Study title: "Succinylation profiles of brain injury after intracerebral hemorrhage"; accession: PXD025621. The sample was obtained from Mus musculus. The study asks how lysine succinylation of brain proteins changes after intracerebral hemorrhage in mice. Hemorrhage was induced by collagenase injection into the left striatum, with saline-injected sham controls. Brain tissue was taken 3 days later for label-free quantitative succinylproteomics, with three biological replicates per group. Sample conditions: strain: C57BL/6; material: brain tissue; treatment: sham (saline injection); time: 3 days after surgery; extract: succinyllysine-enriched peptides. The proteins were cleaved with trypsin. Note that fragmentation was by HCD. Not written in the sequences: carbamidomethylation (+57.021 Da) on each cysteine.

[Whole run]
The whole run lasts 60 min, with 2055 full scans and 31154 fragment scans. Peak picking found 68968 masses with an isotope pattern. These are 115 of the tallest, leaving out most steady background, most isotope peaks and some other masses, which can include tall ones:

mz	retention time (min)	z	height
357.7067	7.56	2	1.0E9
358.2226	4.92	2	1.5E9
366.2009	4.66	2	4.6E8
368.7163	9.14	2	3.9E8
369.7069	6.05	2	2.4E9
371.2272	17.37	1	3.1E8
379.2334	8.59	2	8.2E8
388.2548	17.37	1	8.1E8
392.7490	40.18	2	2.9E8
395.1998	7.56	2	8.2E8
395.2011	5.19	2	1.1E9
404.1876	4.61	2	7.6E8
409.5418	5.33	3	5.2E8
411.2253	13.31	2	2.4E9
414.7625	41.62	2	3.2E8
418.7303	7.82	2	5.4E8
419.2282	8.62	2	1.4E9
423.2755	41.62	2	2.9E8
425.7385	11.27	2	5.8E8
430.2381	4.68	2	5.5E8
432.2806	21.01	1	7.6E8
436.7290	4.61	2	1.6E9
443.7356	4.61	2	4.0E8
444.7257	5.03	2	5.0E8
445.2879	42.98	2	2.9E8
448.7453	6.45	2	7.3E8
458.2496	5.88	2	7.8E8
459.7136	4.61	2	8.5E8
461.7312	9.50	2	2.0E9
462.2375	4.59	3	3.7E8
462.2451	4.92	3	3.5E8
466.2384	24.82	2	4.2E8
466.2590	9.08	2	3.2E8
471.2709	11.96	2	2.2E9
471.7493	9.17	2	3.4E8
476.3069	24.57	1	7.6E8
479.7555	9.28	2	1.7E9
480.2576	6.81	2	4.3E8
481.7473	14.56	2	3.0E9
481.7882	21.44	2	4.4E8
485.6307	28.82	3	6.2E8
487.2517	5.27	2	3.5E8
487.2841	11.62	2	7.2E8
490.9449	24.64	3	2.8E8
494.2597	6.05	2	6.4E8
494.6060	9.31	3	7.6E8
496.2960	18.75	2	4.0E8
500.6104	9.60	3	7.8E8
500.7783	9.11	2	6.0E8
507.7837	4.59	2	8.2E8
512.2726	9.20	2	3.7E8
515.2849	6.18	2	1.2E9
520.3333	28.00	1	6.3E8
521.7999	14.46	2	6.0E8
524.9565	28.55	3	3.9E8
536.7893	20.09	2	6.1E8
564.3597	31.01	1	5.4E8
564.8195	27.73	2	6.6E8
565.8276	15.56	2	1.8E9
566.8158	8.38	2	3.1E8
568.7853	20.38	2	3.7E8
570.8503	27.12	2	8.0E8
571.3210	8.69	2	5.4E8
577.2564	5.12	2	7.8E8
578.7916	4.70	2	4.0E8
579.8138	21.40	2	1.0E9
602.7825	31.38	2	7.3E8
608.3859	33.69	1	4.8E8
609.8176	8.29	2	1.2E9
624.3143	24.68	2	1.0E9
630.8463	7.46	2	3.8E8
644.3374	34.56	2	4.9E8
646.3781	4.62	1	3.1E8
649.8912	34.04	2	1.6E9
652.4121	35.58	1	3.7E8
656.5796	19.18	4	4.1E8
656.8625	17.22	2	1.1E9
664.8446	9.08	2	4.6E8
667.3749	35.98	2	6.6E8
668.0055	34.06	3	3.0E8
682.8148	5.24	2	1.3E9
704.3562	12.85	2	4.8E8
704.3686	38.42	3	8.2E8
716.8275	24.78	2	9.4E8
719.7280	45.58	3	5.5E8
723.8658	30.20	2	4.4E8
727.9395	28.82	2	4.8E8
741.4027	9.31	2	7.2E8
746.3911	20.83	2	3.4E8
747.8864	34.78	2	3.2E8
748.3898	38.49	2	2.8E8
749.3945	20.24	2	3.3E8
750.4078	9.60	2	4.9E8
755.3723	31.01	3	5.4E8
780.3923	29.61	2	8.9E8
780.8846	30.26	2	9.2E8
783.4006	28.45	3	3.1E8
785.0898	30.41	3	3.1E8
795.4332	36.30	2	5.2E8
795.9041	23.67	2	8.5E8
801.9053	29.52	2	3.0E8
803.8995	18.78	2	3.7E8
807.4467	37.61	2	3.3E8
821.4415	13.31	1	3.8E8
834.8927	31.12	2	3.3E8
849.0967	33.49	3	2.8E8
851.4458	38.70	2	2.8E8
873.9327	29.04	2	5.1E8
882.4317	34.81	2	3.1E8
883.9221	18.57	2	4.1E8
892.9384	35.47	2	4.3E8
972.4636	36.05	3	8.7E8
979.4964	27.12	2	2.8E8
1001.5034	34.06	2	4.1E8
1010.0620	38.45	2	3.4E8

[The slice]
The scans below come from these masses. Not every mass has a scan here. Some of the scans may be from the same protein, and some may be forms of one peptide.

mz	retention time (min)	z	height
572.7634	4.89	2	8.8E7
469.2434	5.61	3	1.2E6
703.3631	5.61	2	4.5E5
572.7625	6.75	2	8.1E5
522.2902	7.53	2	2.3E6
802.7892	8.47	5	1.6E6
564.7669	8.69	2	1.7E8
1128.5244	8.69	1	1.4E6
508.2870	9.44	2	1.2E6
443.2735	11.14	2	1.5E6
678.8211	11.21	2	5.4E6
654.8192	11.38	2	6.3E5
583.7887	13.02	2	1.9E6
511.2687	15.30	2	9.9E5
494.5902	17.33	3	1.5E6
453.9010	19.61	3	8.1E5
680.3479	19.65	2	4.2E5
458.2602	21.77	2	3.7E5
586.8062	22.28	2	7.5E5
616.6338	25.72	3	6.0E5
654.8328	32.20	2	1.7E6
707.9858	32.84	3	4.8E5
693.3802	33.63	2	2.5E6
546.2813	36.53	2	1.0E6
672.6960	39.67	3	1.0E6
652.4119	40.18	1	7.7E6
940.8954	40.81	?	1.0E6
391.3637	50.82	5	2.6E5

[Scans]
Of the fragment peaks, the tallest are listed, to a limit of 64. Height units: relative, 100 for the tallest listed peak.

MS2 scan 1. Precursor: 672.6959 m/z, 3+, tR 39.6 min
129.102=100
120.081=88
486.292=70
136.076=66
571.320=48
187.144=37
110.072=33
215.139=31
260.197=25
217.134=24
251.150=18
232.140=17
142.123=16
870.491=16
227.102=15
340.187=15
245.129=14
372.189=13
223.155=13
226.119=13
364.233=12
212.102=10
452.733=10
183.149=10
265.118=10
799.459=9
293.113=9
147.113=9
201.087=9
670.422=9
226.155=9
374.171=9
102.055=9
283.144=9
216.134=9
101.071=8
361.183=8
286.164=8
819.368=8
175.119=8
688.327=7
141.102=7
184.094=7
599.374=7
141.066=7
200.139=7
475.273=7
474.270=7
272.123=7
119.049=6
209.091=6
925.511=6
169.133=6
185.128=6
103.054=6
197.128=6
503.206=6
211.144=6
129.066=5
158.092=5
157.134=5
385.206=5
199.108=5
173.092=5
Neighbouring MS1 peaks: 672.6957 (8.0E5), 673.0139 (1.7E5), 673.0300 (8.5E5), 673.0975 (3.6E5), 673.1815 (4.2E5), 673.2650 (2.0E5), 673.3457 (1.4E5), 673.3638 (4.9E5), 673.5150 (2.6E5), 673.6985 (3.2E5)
Peptide: unknown

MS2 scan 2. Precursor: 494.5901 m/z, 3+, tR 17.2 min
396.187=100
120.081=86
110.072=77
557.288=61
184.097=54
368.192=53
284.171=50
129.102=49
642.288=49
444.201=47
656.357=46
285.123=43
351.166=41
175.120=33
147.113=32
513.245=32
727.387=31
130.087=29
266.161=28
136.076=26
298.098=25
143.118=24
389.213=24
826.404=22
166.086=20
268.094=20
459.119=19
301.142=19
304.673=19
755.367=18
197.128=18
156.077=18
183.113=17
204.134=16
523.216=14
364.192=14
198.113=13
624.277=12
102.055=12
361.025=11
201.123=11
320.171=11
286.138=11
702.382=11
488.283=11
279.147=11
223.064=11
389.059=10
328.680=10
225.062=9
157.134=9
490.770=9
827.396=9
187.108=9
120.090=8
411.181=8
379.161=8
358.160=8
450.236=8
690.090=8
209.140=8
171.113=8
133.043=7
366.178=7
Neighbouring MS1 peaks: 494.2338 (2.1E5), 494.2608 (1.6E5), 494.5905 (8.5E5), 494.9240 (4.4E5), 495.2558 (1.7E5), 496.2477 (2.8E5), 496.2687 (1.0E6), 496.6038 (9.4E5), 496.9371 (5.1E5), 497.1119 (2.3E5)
Peptide: FHK[Succinyl]EIAVLCHK (0.99)
Explained peaks:
| m/z | ion |
|---|---|
| 147.113 | y1 +K |
| 284.171 | y2 +H |
| 444.201 | y3 +C |
| 557.288 | y4 +L |
| 279.147 | y4++ |
| 656.357 | y5 +V |
| 328.680 | y5++ |
| 727.387 | y6 +A |
| 513.245 | b3 +FHK[Succinyl] |
| 642.288 | b4 +E |
| 755.367 | b5 +I |
| 826.404 | b6 +A |
| 129.102 | y1-H2O |
| 130.087 | y1-NH3 |
| 266.161 | y2-H2O |
| 320.171 | y5-NH3++ |
| 624.277 | b4-H2O |
| 143.118 | internal-AV-CO |
| 171.113 | internal-AV |
| 298.098 | internal-CH |
| 358.160 | internal-K[Succinyl]E |
| 366.178 | internal-HK[Succinyl] |
| 411.181 | internal-LCH |
| 102.055 | imm. E |
| 110.072 | imm. H |
| 120.081 | imm. F |
| 133.043 | imm. C(cam) |

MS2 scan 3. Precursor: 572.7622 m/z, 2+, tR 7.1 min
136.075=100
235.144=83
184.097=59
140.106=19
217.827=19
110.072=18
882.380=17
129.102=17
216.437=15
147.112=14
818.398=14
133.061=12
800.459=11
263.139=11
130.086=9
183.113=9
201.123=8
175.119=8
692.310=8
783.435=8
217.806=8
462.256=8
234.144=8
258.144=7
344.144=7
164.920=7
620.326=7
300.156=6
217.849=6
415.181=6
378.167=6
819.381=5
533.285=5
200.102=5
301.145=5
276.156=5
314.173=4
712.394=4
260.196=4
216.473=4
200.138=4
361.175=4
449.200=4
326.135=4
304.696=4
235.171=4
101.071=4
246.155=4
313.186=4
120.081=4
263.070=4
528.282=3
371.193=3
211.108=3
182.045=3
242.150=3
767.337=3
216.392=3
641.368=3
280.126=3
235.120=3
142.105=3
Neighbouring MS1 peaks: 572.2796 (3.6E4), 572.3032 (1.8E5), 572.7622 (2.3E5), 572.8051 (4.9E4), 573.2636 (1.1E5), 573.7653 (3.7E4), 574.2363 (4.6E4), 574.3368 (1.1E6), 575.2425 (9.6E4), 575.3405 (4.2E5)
Peptide: YVDM[Oxidation]SAK[Succinyl]SK (0.99)
Explained peaks:
| m/z | ion |
|---|---|
| 147.112 | y1 +K |
| 234.144 | y2 +S |
| 462.256 | y3 +K[Succinyl] |
| 533.285 | y4 +A |
| 620.326 | y5 +S |
| 882.380 | y7 +DM[Oxidation] |
| 263.139 | b2 +YV |
| 378.167 | b3 +D |
| 129.102 | y1-H2O |
| 130.086 | y1-NH3 |
| 258.144 | y4-H2O++ |
| 235.144 | a2 |
| 263.070 | internal-DM[Oxidation] |
| 300.156 | internal-AK[Succinyl] |
| 136.075 | imm. Y |

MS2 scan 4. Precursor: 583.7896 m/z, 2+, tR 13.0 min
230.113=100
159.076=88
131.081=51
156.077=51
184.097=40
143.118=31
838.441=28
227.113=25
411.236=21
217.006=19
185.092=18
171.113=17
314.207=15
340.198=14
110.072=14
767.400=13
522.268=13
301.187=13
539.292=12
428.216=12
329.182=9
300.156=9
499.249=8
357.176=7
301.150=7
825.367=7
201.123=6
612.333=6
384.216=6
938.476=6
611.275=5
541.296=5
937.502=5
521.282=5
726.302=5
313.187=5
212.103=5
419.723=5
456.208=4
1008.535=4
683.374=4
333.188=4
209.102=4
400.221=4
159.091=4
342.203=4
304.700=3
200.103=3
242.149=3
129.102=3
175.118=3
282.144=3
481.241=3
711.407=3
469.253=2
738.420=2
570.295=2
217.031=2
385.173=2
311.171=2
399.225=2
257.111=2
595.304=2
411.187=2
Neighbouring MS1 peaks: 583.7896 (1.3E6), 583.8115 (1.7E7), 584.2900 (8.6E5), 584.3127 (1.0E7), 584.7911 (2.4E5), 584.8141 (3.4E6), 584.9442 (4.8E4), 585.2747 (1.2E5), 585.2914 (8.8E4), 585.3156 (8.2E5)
Peptide: K[Succinyl]LVDYDSAR (0.70)
Explained peaks:
| m/z | ion |
|---|---|
| 175.118 | y1 +R |
| 333.188 | y3 +SA |
| 611.275 | y5 +YD |
| 726.302 | y6 +D |
| 825.367 | y7 +V |
| 342.203 | b2 +K[Succinyl]L |
| 201.123 | a1 |
| 314.207 | a2 |

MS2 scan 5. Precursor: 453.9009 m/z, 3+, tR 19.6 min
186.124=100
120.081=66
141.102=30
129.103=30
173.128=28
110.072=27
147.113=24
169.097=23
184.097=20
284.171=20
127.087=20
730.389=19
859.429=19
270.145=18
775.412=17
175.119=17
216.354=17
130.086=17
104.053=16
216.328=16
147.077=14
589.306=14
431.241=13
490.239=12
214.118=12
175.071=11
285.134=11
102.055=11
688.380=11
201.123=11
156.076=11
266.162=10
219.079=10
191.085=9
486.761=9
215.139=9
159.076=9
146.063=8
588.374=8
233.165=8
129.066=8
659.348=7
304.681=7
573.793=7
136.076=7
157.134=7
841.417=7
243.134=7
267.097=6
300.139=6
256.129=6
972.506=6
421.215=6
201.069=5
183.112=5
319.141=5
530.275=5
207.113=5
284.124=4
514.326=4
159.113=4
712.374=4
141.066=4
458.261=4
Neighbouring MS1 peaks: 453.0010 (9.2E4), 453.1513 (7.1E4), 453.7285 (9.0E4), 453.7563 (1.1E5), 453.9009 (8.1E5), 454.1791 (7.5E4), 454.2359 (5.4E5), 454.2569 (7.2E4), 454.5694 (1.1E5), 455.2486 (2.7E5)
Peptide: NVSSLEAK[Succinyl]FHK (0.99)
Explained peaks:
| m/z | ion |
|---|---|
| 147.113 | y1 +K |
| 284.171 | y2 +H |
| 431.241 | y3 +F |
| 659.348 | y4 +K[Succinyl] |
| 730.389 | y5 +A |
| 859.429 | y6 +E |
| 972.506 | y7 +L |
| 486.761 | y7++ |
| 530.275 | y8++ +S |
| 573.793 | y9++ +S |
| 214.118 | b2 +NV |
| 129.103 | y1-H2O |
| 130.086 | y1-NH3 |
| 266.162 | y2-H2O |
| 841.417 | y6-H2O |
| 421.215 | y6-H2O++ |
| 284.124 | b3-NH3 |
| 186.124 | a2 |
| 147.077 | internal-SS-CO |
| 173.128 | internal-SL-CO |
| 175.071 | internal-SS |
| 183.112 | internal-SL-H2O |
| 201.123 | internal-SL |
| 215.139 | internal-LE-CO |
| 243.134 | internal-LE |
| 285.134 | internal-FH |
| 102.055 | imm. E |
| 110.072 | imm. H |
| 120.081 | imm. F |

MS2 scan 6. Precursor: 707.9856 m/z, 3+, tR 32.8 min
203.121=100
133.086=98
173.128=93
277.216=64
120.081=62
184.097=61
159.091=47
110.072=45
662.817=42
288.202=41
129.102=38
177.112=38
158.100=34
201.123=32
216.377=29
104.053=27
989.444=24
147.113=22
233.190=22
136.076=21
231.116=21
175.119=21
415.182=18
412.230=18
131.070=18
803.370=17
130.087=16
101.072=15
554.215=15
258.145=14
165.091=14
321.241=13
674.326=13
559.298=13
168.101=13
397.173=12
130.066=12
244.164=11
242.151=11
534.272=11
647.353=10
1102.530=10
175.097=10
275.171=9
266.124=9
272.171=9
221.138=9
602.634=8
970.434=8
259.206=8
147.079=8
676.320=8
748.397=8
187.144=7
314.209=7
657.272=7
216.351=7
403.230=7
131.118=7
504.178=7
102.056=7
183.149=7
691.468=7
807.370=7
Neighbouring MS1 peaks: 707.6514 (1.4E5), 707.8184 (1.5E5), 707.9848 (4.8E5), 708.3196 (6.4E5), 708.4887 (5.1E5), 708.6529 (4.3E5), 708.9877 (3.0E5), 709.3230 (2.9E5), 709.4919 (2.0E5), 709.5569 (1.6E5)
Peptide: MVGEK[Succinyl]CDVLWEDFHQK picked at isotope +1 (0.90)
Explained peaks:
| m/z | ion |
|---|---|
| 147.113 | y1 +K |
| 275.171 | y2 +Q |
| 412.230 | y3 +H |
| 559.298 | y4 +F |
| 674.326 | y5 +D |
| 803.370 | y6 +E |
| 989.444 | y7 +W |
| 1102.530 | y8 +L |
| 231.116 | b2 +MV |
| 129.102 | y1-H2O |
| 130.087 | y1-NH3 |
| 258.145 | y2-NH3 |
| 203.121 | a2 |
| 397.173 | internal-GEK[Succinyl]-H2O |
| 415.182 | internal-GEK[Succinyl] |
| 504.178 | internal-K[Succinyl]CD |
| 101.072 | imm. Q |
| 102.056 | imm. E |
| 104.053 | imm. M |
| 110.072 | imm. H |
| 120.081 | imm. F |
| 159.091 | imm. W |

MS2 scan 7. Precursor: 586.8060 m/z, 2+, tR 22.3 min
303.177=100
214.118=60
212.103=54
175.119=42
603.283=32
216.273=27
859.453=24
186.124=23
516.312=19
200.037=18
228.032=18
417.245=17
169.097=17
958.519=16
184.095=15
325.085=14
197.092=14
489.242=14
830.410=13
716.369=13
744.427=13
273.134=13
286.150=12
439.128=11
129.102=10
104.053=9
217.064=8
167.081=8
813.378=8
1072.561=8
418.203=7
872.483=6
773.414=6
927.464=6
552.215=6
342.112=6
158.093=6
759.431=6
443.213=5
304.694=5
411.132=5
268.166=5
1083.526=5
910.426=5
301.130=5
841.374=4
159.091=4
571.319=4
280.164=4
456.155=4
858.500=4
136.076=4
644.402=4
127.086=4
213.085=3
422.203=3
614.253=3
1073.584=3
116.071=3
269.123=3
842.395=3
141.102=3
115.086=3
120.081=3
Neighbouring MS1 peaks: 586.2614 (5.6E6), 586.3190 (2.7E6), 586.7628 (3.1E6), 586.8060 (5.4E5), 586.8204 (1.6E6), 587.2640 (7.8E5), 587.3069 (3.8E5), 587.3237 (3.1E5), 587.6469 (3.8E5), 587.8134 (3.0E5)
Peptide: NWVK[Succinyl]ELQR (0.95)
Explained peaks:
| m/z | ion |
|---|---|
| 175.119 | y1 +R |
| 303.177 | y2 +Q |
| 773.414 | y5 +K[Succinyl]EL |
| 872.483 | y6 +V |
| 301.130 | b2 +NW |
| 158.093 | y1-NH3 |
| 286.150 | y2-NH3 |
| 273.134 | a2 |
| 159.091 | imm. W |

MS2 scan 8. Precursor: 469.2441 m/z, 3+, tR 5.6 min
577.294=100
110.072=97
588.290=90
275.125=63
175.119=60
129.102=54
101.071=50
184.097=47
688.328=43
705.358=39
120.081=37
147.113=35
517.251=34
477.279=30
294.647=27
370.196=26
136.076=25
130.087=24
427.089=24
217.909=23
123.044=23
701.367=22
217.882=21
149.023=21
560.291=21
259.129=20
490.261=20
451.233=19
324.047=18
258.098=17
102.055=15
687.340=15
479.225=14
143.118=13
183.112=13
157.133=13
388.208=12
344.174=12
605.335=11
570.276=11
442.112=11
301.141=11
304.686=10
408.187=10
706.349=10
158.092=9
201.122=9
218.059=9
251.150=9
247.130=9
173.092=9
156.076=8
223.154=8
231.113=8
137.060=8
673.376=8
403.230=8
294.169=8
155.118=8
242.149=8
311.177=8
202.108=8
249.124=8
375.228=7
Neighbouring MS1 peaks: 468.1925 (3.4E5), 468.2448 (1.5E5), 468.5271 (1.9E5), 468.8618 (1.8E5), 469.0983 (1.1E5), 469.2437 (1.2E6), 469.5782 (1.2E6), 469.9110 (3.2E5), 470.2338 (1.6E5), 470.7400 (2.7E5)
Peptide: HHLEALQSSK[Succinyl]R (0.99)
Explained peaks:
| m/z | ion |
|---|---|
| 175.119 | y1 +R |
| 403.230 | y2 +K[Succinyl] |
| 490.261 | y3 +S |
| 577.294 | y4 +S |
| 705.358 | y5 +Q |
| 275.125 | b2 +HH |
| 388.208 | b3 +L |
| 517.251 | b4 +E |
| 259.129 | b4++ |
| 588.290 | b5 +A |
| 294.647 | b5++ |
| 701.367 | b6 +L |
| 158.092 | y1-NH3 |
| 687.340 | y5-H2O |
| 688.328 | y5-NH3 |
| 344.174 | y5-H2O++ |
| 370.196 | b3-H2O |
| 570.276 | b5-H2O |
| 247.130 | a2 |
| 560.291 | a5 |
| 673.376 | a6 |
| 223.154 | internal-HL-CO |
| 242.149 | internal-LQ |
| 251.150 | internal-HL |
| 451.233 | internal-HLEA |
| 101.071 | imm. Q |
| 102.055 | imm. E |
| 110.072 | imm. H |

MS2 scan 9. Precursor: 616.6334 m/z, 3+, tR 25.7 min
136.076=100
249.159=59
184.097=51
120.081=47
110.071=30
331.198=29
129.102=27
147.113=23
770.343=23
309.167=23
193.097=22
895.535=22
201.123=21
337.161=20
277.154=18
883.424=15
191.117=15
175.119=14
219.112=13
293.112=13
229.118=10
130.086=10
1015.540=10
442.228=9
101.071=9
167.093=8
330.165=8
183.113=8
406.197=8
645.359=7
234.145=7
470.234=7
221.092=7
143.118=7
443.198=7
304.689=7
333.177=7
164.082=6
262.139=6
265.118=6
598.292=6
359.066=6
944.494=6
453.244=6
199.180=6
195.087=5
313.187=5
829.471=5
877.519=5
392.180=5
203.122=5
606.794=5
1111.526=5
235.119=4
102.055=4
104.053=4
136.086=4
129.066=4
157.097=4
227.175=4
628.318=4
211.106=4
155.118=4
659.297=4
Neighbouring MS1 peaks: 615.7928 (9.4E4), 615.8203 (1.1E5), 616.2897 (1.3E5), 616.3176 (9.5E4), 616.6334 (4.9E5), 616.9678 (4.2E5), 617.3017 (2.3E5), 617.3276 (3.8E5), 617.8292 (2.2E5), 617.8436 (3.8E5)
Peptide: LYEVMTK[Succinyl]LGDQHADK (0.99)
Explained peaks:
| m/z | ion |
|---|---|
| 147.113 | y1 +K |
| 262.139 | y2 +D |
| 333.177 | y3 +A |
| 167.093 | y3++ |
| 470.234 | y4 +H |
| 598.292 | y5 +Q |
| 770.343 | y7 +GD |
| 883.424 | y8 +L |
| 1111.526 | y9 +K[Succinyl] |
| 606.794 | y10++ +T |
| 277.154 | b2 +LY |
| 406.197 | b3 +E |
| 129.102 | y1-H2O |
| 130.086 | y1-NH3 |
| 249.159 | a2 |
| 337.161 | internal-QHA |
| 392.180 | internal-YEV |
| 101.071 | imm. Q |
| 102.055 | imm. E |
| 104.053 | imm. M |
| 110.071 | imm. H |
| 136.076 | imm. Y |

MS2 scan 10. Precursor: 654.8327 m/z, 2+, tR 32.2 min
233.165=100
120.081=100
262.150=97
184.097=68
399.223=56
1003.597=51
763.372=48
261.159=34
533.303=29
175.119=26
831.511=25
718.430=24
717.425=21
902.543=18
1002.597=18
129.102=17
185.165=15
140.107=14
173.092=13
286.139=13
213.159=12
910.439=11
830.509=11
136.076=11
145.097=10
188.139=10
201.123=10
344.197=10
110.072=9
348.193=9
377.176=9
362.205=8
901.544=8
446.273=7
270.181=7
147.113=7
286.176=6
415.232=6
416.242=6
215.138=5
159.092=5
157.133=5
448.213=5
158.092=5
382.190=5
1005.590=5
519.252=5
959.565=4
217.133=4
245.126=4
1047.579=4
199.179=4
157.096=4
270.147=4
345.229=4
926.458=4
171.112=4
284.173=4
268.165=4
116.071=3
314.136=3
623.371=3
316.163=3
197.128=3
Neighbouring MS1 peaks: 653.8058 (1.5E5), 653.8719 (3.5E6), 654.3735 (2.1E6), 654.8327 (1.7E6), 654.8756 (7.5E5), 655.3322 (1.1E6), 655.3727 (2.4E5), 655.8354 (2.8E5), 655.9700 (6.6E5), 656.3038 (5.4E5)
Peptide: K[Succinyl]GLFPENFTR (0.40)
Explained peaks:
| m/z | ion |
|---|---|
| 175.119 | y1 +R |
| 763.372 | y6 |
| 382.190 | y6++ |
| 910.439 | y7 +F |
| 286.139 | b2 +K[Succinyl]G |
| 399.223 | b3 +L |
| 158.092 | y1-NH3 |
| 201.123 | a1 |
| 415.232 | internal-GLFP |
| 120.081 | imm. F |

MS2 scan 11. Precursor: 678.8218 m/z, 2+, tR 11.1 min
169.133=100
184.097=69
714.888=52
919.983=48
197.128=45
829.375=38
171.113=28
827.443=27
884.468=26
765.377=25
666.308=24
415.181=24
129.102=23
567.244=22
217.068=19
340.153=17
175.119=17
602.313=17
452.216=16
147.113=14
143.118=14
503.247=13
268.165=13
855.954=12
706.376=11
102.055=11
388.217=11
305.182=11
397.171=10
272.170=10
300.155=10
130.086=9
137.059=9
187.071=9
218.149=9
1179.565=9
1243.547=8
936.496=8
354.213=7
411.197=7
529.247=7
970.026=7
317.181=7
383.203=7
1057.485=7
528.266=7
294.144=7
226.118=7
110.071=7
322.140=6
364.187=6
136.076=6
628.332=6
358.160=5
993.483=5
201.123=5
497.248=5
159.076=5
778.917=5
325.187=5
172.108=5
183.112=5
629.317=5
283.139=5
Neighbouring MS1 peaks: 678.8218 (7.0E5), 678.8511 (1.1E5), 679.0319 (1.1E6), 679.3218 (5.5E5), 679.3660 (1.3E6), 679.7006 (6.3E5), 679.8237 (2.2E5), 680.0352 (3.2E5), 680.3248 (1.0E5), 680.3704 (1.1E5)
Peptide: IGEK[Succinyl]YVDM[Oxidation]SAK (0.99)
Explained peaks:
| m/z | ion |
|---|---|
| 147.113 | y1 +K |
| 218.149 | y2 +A |
| 305.182 | y3 +S |
| 452.216 | y4 +M[Oxidation] |
| 567.244 | y5 +D |
| 666.308 | y6 +V |
| 829.375 | y7 +Y |
| 1057.485 | y8 +K[Succinyl] |
| 529.247 | y8++ |
| 1243.547 | y10 +GE |
| 171.113 | b2 +IG |
| 300.155 | b3 +E |
| 528.266 | b4 +K[Succinyl] |
| 129.102 | y1-H2O |
| 130.086 | y1-NH3 |
| 201.123 | y2-NH3 |
| 388.217 | y4-CH4SO |
| 503.247 | y5-CH4SO |
| 602.313 | y6-CH4SO |
| 765.377 | y7-CH4SO |
| 993.483 | y8-CH4SO |
| 497.248 | y8-CH4SO++ |
| 143.118 | a2 |
| 397.171 | internal-GEK[Succinyl]-H2O |
| 415.181 | internal-GEK[Succinyl] |
| 102.055 | imm. E |
| 136.076 | imm. Y |

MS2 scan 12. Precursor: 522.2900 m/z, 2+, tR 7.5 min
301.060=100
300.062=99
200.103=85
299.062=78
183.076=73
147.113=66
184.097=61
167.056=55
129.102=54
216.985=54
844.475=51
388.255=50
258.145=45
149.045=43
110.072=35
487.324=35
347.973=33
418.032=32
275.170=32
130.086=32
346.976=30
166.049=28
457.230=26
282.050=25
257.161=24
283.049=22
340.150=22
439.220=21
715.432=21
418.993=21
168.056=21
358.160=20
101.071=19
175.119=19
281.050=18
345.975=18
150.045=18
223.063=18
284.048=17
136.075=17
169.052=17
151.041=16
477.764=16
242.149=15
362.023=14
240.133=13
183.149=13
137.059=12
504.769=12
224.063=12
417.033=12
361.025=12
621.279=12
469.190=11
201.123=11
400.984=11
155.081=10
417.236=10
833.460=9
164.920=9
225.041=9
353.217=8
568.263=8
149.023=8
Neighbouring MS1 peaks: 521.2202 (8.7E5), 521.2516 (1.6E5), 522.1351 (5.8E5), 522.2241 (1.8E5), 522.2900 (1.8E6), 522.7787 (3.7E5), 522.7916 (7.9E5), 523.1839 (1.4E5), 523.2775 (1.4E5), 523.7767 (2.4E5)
Peptide: AQEK[Succinyl]VLQK (0.99)
Explained peaks:
| m/z | ion |
|---|---|
| 147.113 | y1 +K |
| 275.170 | y2 +Q |
| 388.255 | y3 +L |
| 487.324 | y4 +V |
| 715.432 | y5 +K[Succinyl] |
| 844.475 | y6 +E |
| 200.103 | b2 +AQ |
| 129.102 | y1-H2O |
| 130.086 | y1-NH3 |
| 257.161 | y2-H2O |
| 258.145 | y2-NH3 |
| 477.764 | y7-H2O++ |
| 183.076 | b2-NH3 |
| 439.220 | internal-EK[Succinyl]V-H2O |
| 457.230 | internal-EK[Succinyl]V |
| 101.071 | imm. Q |

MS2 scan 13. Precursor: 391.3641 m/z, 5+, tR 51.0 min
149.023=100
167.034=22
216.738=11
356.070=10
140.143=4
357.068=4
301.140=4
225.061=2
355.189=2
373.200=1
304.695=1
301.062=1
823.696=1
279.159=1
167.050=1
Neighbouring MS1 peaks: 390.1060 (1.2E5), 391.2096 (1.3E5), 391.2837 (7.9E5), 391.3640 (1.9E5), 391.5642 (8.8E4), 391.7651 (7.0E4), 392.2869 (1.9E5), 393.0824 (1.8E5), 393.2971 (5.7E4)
Peptide: not identified

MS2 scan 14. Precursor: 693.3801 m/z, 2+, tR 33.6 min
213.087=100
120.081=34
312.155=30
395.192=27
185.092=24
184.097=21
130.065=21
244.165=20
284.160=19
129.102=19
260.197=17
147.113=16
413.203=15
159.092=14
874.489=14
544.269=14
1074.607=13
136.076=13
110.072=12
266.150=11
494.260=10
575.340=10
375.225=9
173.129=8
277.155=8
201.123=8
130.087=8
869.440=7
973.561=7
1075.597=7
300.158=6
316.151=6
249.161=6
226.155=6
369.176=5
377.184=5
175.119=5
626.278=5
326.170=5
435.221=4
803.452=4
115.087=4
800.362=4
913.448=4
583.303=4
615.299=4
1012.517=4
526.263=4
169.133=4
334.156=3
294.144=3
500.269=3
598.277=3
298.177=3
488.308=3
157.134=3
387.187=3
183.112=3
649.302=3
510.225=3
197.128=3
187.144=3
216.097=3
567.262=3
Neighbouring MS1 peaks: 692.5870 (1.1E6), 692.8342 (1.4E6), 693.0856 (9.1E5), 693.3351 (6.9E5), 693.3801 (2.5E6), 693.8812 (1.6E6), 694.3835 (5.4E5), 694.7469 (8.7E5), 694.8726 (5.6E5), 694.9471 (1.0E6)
Peptide: SK[Succinyl]PVALCRVQK (0.80)
Explained peaks:
| m/z | ion |
|---|---|
| 147.113 | y1 +K |
| 803.452 | y6 |
| 874.489 | y7 +A |
| 973.561 | y8 +V |
| 316.151 | b2 +SK[Succinyl] |
| 413.203 | b3 +P |
| 583.303 | b5 +VA |
| 1012.517 | b8 +LCR |
| 129.102 | y1-H2O |
| 130.087 | y1-NH3 |
| 395.192 | b3-H2O |
| 494.260 | b4-H2O |

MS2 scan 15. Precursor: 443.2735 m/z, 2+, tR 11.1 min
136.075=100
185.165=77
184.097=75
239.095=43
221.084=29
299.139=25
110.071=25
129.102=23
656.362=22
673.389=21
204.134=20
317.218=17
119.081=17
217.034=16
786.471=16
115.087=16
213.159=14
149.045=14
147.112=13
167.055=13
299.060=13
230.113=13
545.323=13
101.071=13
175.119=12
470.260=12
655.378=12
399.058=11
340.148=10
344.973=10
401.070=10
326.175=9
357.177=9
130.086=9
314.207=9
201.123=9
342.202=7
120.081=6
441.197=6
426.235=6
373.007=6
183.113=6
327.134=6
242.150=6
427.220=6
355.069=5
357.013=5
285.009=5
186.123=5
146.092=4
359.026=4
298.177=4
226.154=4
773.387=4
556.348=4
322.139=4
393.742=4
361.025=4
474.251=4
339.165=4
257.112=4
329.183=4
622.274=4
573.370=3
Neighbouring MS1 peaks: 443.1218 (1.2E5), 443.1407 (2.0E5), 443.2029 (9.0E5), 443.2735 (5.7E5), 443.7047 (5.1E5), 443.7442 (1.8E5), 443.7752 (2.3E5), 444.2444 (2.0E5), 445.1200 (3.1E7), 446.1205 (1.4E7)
Peptide: VLQK[Succinyl]LGK (0.99)
Explained peaks:
| m/z | ion |
|---|---|
| 147.112 | y1 +K |
| 204.134 | y2 +G |
| 317.218 | y3 +L |
| 545.323 | y4 +K[Succinyl] |
| 673.389 | y5 +Q |
| 786.471 | y6 +L |
| 393.742 | y6++ |
| 213.159 | b2 +VL |
| 129.102 | y1-H2O |
| 130.086 | y1-NH3 |
| 186.123 | y2-H2O |
| 656.362 | y5-NH3 |
| 185.165 | a2 |
| 470.260 | internal-LQK[Succinyl] |
| 101.071 | imm. Q |

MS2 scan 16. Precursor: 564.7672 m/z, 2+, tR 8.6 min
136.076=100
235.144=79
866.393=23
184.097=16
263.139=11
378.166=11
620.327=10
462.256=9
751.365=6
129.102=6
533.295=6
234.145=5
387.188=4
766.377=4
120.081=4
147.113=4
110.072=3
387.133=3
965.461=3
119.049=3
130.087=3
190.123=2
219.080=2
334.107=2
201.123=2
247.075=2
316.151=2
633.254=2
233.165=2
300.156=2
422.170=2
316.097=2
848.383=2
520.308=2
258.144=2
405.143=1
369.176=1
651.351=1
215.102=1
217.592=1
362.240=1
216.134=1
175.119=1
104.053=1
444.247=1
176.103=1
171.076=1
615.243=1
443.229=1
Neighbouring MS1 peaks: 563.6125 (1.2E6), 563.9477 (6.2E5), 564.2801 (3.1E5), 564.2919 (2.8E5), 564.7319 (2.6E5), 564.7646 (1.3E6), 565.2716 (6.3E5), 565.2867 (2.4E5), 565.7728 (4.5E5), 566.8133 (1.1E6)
Compared with scan 3, the neutral mass is about 15.99 Da lighter. Recurring here: scan 3's b2, b3, y1, y2, y3, y4 and y5. Shifted by that mass: scan 3's y7 to 866.393.
Peptide: YVDMSAK[Succinyl]SK (0.99)
Explained peaks:
| m/z | ion |
|---|---|
| 147.113 | y1 +K |
| 234.145 | y2 +S |
| 462.256 | y3 +K[Succinyl] |
| 533.295 | y4 +A |
| 620.327 | y5 +S |
| 751.365 | y6 +M |
| 866.393 | y7 +D |
| 965.461 | y8 +V |
| 263.139 | b2 +YV |
| 378.166 | b3 +D |
| 129.102 | y1-H2O |
| 130.087 | y1-NH3 |
| 216.134 | y2-H2O |
| 444.247 | y3-H2O |
| 258.144 | y4-H2O++ |
| 848.383 | y7-H2O |
| 235.144 | a2 |
| 215.102 | internal-VD |
| 219.080 | internal-MS |
| 247.075 | internal-DM |
| 300.156 | internal-AK[Succinyl] |
| 316.097 | internal-DMS-H2O |
| 316.151 | internal-K[Succinyl]S |
| 334.107 | internal-DMS |
| 369.176 | internal-SAK[Succinyl]-H2O |
| 387.188 | internal-SAK[Succinyl] |
| 405.143 | internal-DMSA |
| 104.053 | imm. M |
| 136.076 | imm. Y |

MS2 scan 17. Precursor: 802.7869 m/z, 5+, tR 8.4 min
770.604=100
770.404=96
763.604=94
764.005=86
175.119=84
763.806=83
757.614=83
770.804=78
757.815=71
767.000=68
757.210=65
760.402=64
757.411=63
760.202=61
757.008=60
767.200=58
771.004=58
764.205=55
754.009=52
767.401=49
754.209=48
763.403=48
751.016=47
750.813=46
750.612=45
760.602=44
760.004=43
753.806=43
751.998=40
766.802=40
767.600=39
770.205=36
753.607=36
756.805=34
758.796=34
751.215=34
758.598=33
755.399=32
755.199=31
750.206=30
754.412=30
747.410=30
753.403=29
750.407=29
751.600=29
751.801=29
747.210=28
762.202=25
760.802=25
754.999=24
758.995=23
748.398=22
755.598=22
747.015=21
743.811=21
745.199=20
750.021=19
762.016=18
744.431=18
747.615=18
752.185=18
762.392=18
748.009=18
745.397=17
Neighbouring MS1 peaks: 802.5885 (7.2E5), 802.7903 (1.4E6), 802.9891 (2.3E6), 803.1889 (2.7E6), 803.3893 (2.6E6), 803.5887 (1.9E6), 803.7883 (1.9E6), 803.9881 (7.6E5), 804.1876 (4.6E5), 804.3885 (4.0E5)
Peptide: not identified

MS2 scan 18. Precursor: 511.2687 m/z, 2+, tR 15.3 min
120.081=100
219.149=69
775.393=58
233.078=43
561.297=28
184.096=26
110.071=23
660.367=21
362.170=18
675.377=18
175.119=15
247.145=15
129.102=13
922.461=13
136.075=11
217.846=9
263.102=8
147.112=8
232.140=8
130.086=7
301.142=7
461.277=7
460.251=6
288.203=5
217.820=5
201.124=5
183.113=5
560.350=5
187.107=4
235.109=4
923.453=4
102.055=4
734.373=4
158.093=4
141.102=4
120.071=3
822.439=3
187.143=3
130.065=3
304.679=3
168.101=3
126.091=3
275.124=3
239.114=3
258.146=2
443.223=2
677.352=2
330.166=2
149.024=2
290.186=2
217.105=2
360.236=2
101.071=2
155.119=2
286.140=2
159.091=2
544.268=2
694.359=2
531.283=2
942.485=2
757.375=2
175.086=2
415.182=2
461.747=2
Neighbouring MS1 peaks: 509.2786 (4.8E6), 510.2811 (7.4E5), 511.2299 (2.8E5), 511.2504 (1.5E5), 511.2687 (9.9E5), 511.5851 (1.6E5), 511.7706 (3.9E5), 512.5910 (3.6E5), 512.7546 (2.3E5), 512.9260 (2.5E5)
Peptide: VFDVTK[Succinyl]GR (0.99)
Explained peaks:
| m/z | ion |
|---|---|
| 175.119 | y1 +R |
| 232.140 | y2 +G |
| 460.251 | y3 +K[Succinyl] |
| 561.297 | y4 +T |
| 660.367 | y5 +V |
| 775.393 | y6 +D |
| 922.461 | y7 +F |
| 247.145 | b2 +VF |
| 362.170 | b3 +D |
| 158.093 | y1-NH3 |
| 219.149 | a2 |
| 183.113 | internal-VT-H2O |
| 201.124 | internal-VT |
| 235.109 | internal-FD-CO |
| 258.146 | internal-K[Succinyl]G-CO |
| 263.102 | internal-FD |
| 286.140 | internal-K[Succinyl]G |
| 330.166 | internal-TK[Succinyl] |
| 120.081 | imm. F |

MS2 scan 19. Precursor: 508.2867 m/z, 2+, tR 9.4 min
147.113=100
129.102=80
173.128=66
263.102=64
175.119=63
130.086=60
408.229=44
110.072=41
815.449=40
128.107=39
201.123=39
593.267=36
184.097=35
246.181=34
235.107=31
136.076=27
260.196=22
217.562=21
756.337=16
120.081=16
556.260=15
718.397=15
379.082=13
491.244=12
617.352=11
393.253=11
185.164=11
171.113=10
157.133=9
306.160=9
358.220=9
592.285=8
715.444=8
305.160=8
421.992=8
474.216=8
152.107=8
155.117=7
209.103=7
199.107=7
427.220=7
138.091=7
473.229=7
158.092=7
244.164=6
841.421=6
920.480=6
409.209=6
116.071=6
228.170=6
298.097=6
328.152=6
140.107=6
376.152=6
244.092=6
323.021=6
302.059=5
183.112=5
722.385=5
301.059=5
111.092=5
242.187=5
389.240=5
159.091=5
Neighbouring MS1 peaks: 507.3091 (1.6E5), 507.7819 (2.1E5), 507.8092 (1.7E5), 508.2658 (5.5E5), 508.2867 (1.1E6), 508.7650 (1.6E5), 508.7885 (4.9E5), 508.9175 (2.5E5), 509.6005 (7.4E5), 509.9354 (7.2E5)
Peptide: VTPTK[Succinyl]ELK (0.99)
Explained peaks:
| m/z | ion |
|---|---|
| 147.113 | y1 +K |
| 260.196 | y2 +L |
| 389.240 | y3 +E |
| 617.352 | y4 +K[Succinyl] |
| 718.397 | y5 +T |
| 815.449 | y6 +P |
| 408.229 | y6++ |
| 201.123 | b2 +VT |
| 129.102 | y1-H2O |
| 130.086 | y1-NH3 |
| 242.187 | y2-H2O |
| 183.112 | b2-H2O |
| 173.128 | a2 |
| 409.209 | internal-PTK[Succinyl]-H2O |
| 427.220 | internal-PTK[Succinyl] |
| 556.260 | internal-PTK[Succinyl]E |

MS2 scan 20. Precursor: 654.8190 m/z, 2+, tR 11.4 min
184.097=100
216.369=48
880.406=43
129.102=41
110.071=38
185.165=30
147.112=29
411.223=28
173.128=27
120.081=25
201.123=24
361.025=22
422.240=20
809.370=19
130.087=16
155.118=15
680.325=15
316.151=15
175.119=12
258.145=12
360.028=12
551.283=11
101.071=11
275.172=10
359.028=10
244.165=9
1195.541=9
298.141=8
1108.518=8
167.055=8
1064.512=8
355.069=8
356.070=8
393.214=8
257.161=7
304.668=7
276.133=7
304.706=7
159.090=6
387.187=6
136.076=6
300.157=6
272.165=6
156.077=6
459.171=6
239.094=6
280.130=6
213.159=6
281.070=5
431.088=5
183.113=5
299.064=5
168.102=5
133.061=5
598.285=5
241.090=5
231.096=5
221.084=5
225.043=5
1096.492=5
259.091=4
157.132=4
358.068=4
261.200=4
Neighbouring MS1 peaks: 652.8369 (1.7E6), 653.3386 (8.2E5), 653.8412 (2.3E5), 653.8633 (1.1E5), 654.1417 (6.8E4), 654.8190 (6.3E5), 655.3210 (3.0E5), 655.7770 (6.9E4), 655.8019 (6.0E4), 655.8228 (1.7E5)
Peptide: ISK[Succinyl]AEEEFQK (0.99)
Explained peaks:
| m/z | ion |
|---|---|
| 147.112 | y1 +K |
| 275.172 | y2 +Q |
| 422.240 | y3 +F |
| 551.283 | y4 +E |
| 680.325 | y5 +E |
| 809.370 | y6 +E |
| 880.406 | y7 +A |
| 1108.518 | y8 +K[Succinyl] |
| 1195.541 | y9 +S |
| 598.285 | y9++ |
| 201.123 | b2 +IS |
| 129.102 | y1-H2O |
| 130.087 | y1-NH3 |
| 257.161 | y2-H2O |
| 258.145 | y2-NH3 |
| 183.113 | b2-H2O |
| 411.223 | b3-H2O |
| 173.128 | a2 |
| 387.187 | internal-SK[Succinyl]A |
| 459.171 | internal-AEEE |
| 101.071 | imm. Q |
| 120.081 | imm. F |

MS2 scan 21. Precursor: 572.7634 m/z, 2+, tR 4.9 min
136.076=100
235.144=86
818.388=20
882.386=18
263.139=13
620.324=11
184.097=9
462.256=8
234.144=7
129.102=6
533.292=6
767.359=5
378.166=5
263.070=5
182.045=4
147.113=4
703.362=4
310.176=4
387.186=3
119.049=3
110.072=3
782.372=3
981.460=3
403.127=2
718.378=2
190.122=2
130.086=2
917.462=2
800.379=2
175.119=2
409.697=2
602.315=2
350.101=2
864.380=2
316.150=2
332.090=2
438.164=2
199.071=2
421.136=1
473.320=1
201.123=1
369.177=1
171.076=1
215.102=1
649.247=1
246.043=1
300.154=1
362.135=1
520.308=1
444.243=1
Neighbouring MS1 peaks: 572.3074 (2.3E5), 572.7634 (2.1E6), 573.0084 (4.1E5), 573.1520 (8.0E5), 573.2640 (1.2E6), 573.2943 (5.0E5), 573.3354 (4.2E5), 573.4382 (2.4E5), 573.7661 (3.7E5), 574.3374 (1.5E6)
The same precursor as scan 3, but 2 min earlier. Shared peaks include scan 3's b2, b3, y1, y2, y3, y4, y5 and y7.
Peptide: YVDM[Oxidation]SAK[Succinyl]SK (0.99)
Explained peaks:
| m/z | ion |
|---|---|
| 147.113 | y1 +K |
| 234.144 | y2 +S |
| 462.256 | y3 +K[Succinyl] |
| 533.292 | y4 +A |
| 620.324 | y5 +S |
| 767.359 | y6 +M[Oxidation] |
| 882.386 | y7 +D |
| 981.460 | y8 +V |
| 263.139 | b2 +YV |
| 378.166 | b3 +D |
| 129.102 | y1-H2O |
| 130.086 | y1-NH3 |
| 444.243 | y3-H2O |
| 602.315 | y5-H2O |
| 703.362 | y6-CH4SO |
| 818.388 | y7-CH4SO |
| 864.380 | y7-H2O |
| 917.462 | y8-CH4SO |
| 235.144 | a2 |
| 215.102 | internal-VD |
| 263.070 | internal-DM[Oxidation] |
| 300.154 | internal-AK[Succinyl] |
| 316.150 | internal-K[Succinyl]S |
| 332.090 | internal-DM[Oxidation]S-H2O |
| 350.101 | internal-DM[Oxidation]S |
| 362.135 | internal-VDM[Oxidation] |
| 369.177 | internal-SAK[Succinyl]-H2O |
| 387.186 | internal-SAK[Succinyl] |
| 421.136 | internal-DM[Oxidation]SA |
| 136.076 | imm. Y |

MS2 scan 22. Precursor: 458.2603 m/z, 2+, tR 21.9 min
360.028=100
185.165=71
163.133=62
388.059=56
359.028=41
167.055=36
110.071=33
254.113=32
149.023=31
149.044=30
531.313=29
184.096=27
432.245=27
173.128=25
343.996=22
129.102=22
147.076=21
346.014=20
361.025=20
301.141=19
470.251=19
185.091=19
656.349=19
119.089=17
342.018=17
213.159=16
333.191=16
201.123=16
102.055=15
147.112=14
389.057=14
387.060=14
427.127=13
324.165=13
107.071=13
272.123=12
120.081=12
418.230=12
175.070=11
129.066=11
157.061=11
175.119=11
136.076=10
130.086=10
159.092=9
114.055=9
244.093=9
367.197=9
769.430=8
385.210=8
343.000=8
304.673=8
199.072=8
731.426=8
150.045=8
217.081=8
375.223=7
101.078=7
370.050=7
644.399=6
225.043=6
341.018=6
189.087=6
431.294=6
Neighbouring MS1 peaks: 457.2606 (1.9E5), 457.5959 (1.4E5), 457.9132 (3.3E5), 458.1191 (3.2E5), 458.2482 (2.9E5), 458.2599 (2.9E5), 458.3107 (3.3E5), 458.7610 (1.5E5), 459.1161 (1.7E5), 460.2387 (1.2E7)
Peptide: [Acetyl]-AASLVGK[Succinyl]K (0.99)
Explained peaks:
| m/z | ion |
|---|---|
| 147.112 | y1 +K |
| 375.223 | y2 +K[Succinyl] |
| 432.245 | y3 +G |
| 531.313 | y4 +V |
| 644.399 | y5 +L |
| 731.426 | y6 +S |
| 114.055 | b1 +[Acetyl]-A |
| 185.091 | b2 +A |
| 272.123 | b3 +S |
| 385.210 | b4 +L |
| 129.102 | y1-H2O |
| 130.086 | y1-NH3 |
| 254.113 | b3-H2O |
| 367.197 | b4-H2O |

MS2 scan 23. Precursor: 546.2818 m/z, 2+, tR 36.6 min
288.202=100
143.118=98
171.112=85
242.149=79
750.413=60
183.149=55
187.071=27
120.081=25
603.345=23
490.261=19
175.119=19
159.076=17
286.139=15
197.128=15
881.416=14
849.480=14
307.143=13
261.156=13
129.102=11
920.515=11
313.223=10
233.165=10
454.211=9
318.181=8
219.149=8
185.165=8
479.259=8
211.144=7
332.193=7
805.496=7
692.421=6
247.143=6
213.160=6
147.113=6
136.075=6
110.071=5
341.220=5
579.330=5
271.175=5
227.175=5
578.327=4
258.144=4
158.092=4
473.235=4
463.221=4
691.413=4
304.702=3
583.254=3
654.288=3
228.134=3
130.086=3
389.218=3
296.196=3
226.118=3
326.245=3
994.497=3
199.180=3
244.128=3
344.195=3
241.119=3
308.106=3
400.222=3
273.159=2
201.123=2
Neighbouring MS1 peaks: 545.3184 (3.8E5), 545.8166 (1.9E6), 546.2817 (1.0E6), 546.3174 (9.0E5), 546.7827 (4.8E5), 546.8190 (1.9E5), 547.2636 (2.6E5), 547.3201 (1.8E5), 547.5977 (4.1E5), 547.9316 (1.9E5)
Peptide: no confident match

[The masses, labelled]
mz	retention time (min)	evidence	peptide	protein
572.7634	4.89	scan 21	YVDM[Oxidation]SAK[Succinyl]SK	Atp5po
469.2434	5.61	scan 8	HHLEALQSSK[Succinyl]R	Amph
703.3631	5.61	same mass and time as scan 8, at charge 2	HHLEALQSSK[Succinyl]R	Amph
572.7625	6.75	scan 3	YVDM[Oxidation]SAK[Succinyl]SK	Atp5po
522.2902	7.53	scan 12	AQEK[Succinyl]VLQK	Amph (or a close relative)
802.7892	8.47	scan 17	no label	-
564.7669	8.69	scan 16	YVDMSAK[Succinyl]SK	Atp5po
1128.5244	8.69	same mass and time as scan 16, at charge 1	YVDMSAK[Succinyl]SK	Atp5po
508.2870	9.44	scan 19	VTPTK[Succinyl]ELK	Amph
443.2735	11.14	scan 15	VLQK[Succinyl]LGK	Amph (or a close relative)
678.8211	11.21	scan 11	IGEK[Succinyl]YVDM[Oxidation]SAK	Atp5po
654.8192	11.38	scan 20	ISK[Succinyl]AEEEFQK	Amph
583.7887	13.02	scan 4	K[Succinyl]LVDYDSAR (uncertain)	Amph (or a close relative), if the peptide is right
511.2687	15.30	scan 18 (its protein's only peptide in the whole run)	VFDVTK[Succinyl]GR	Pgrmc1 (rests on one peptide)
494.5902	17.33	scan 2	FHK[Succinyl]EIAVLCHK	Amph
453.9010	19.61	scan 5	NVSSLEAK[Succinyl]FHK	Amph
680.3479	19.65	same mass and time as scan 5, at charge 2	NVSSLEAK[Succinyl]FHK	Amph
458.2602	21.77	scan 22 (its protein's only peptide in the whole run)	[Acetyl]-AASLVGK[Succinyl]K	Itpa (rests on one peptide)
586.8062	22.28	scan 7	NWVK[Succinyl]ELQR	Rab5a (or a close relative)
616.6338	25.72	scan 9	LYEVMTK[Succinyl]LGDQHADK	Amph
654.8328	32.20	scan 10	K[Succinyl]GLFPENFTR (only a guess)	Amph, if the peptide is right
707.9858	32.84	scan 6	MVGEK[Succinyl]CDVLWEDFHQK picked at isotope +1	Amph
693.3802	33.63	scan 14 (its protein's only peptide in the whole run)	SK[Succinyl]PVALCRVQK (uncertain)	Efcab6, if the peptide is right (rests on one peptide)
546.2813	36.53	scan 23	no label	-
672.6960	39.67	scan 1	no label	-
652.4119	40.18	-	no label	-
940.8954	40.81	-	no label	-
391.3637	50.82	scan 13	no label	-

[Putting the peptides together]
- Scans 2, 5, 6, 8, 9, 12, 15, 19 and 20: 9 peptides of Amphiphysin (Amph, Q7TQF7). These scans cover residues 20-30, 97-112, 150-160, 166-175, 208-241 and 309-316 of its 686 residues. 2 of the peptides could also come from a close relative. Scans 4 and 10 may belong here too.
- Scans 3, 11, 16 and 21: 2 peptides of ATP synthase peripheral stalk subunit OSCP, mitochondrial (Atp5po, Q9DB20). These scans cover residues 189-201 of its 213 residues.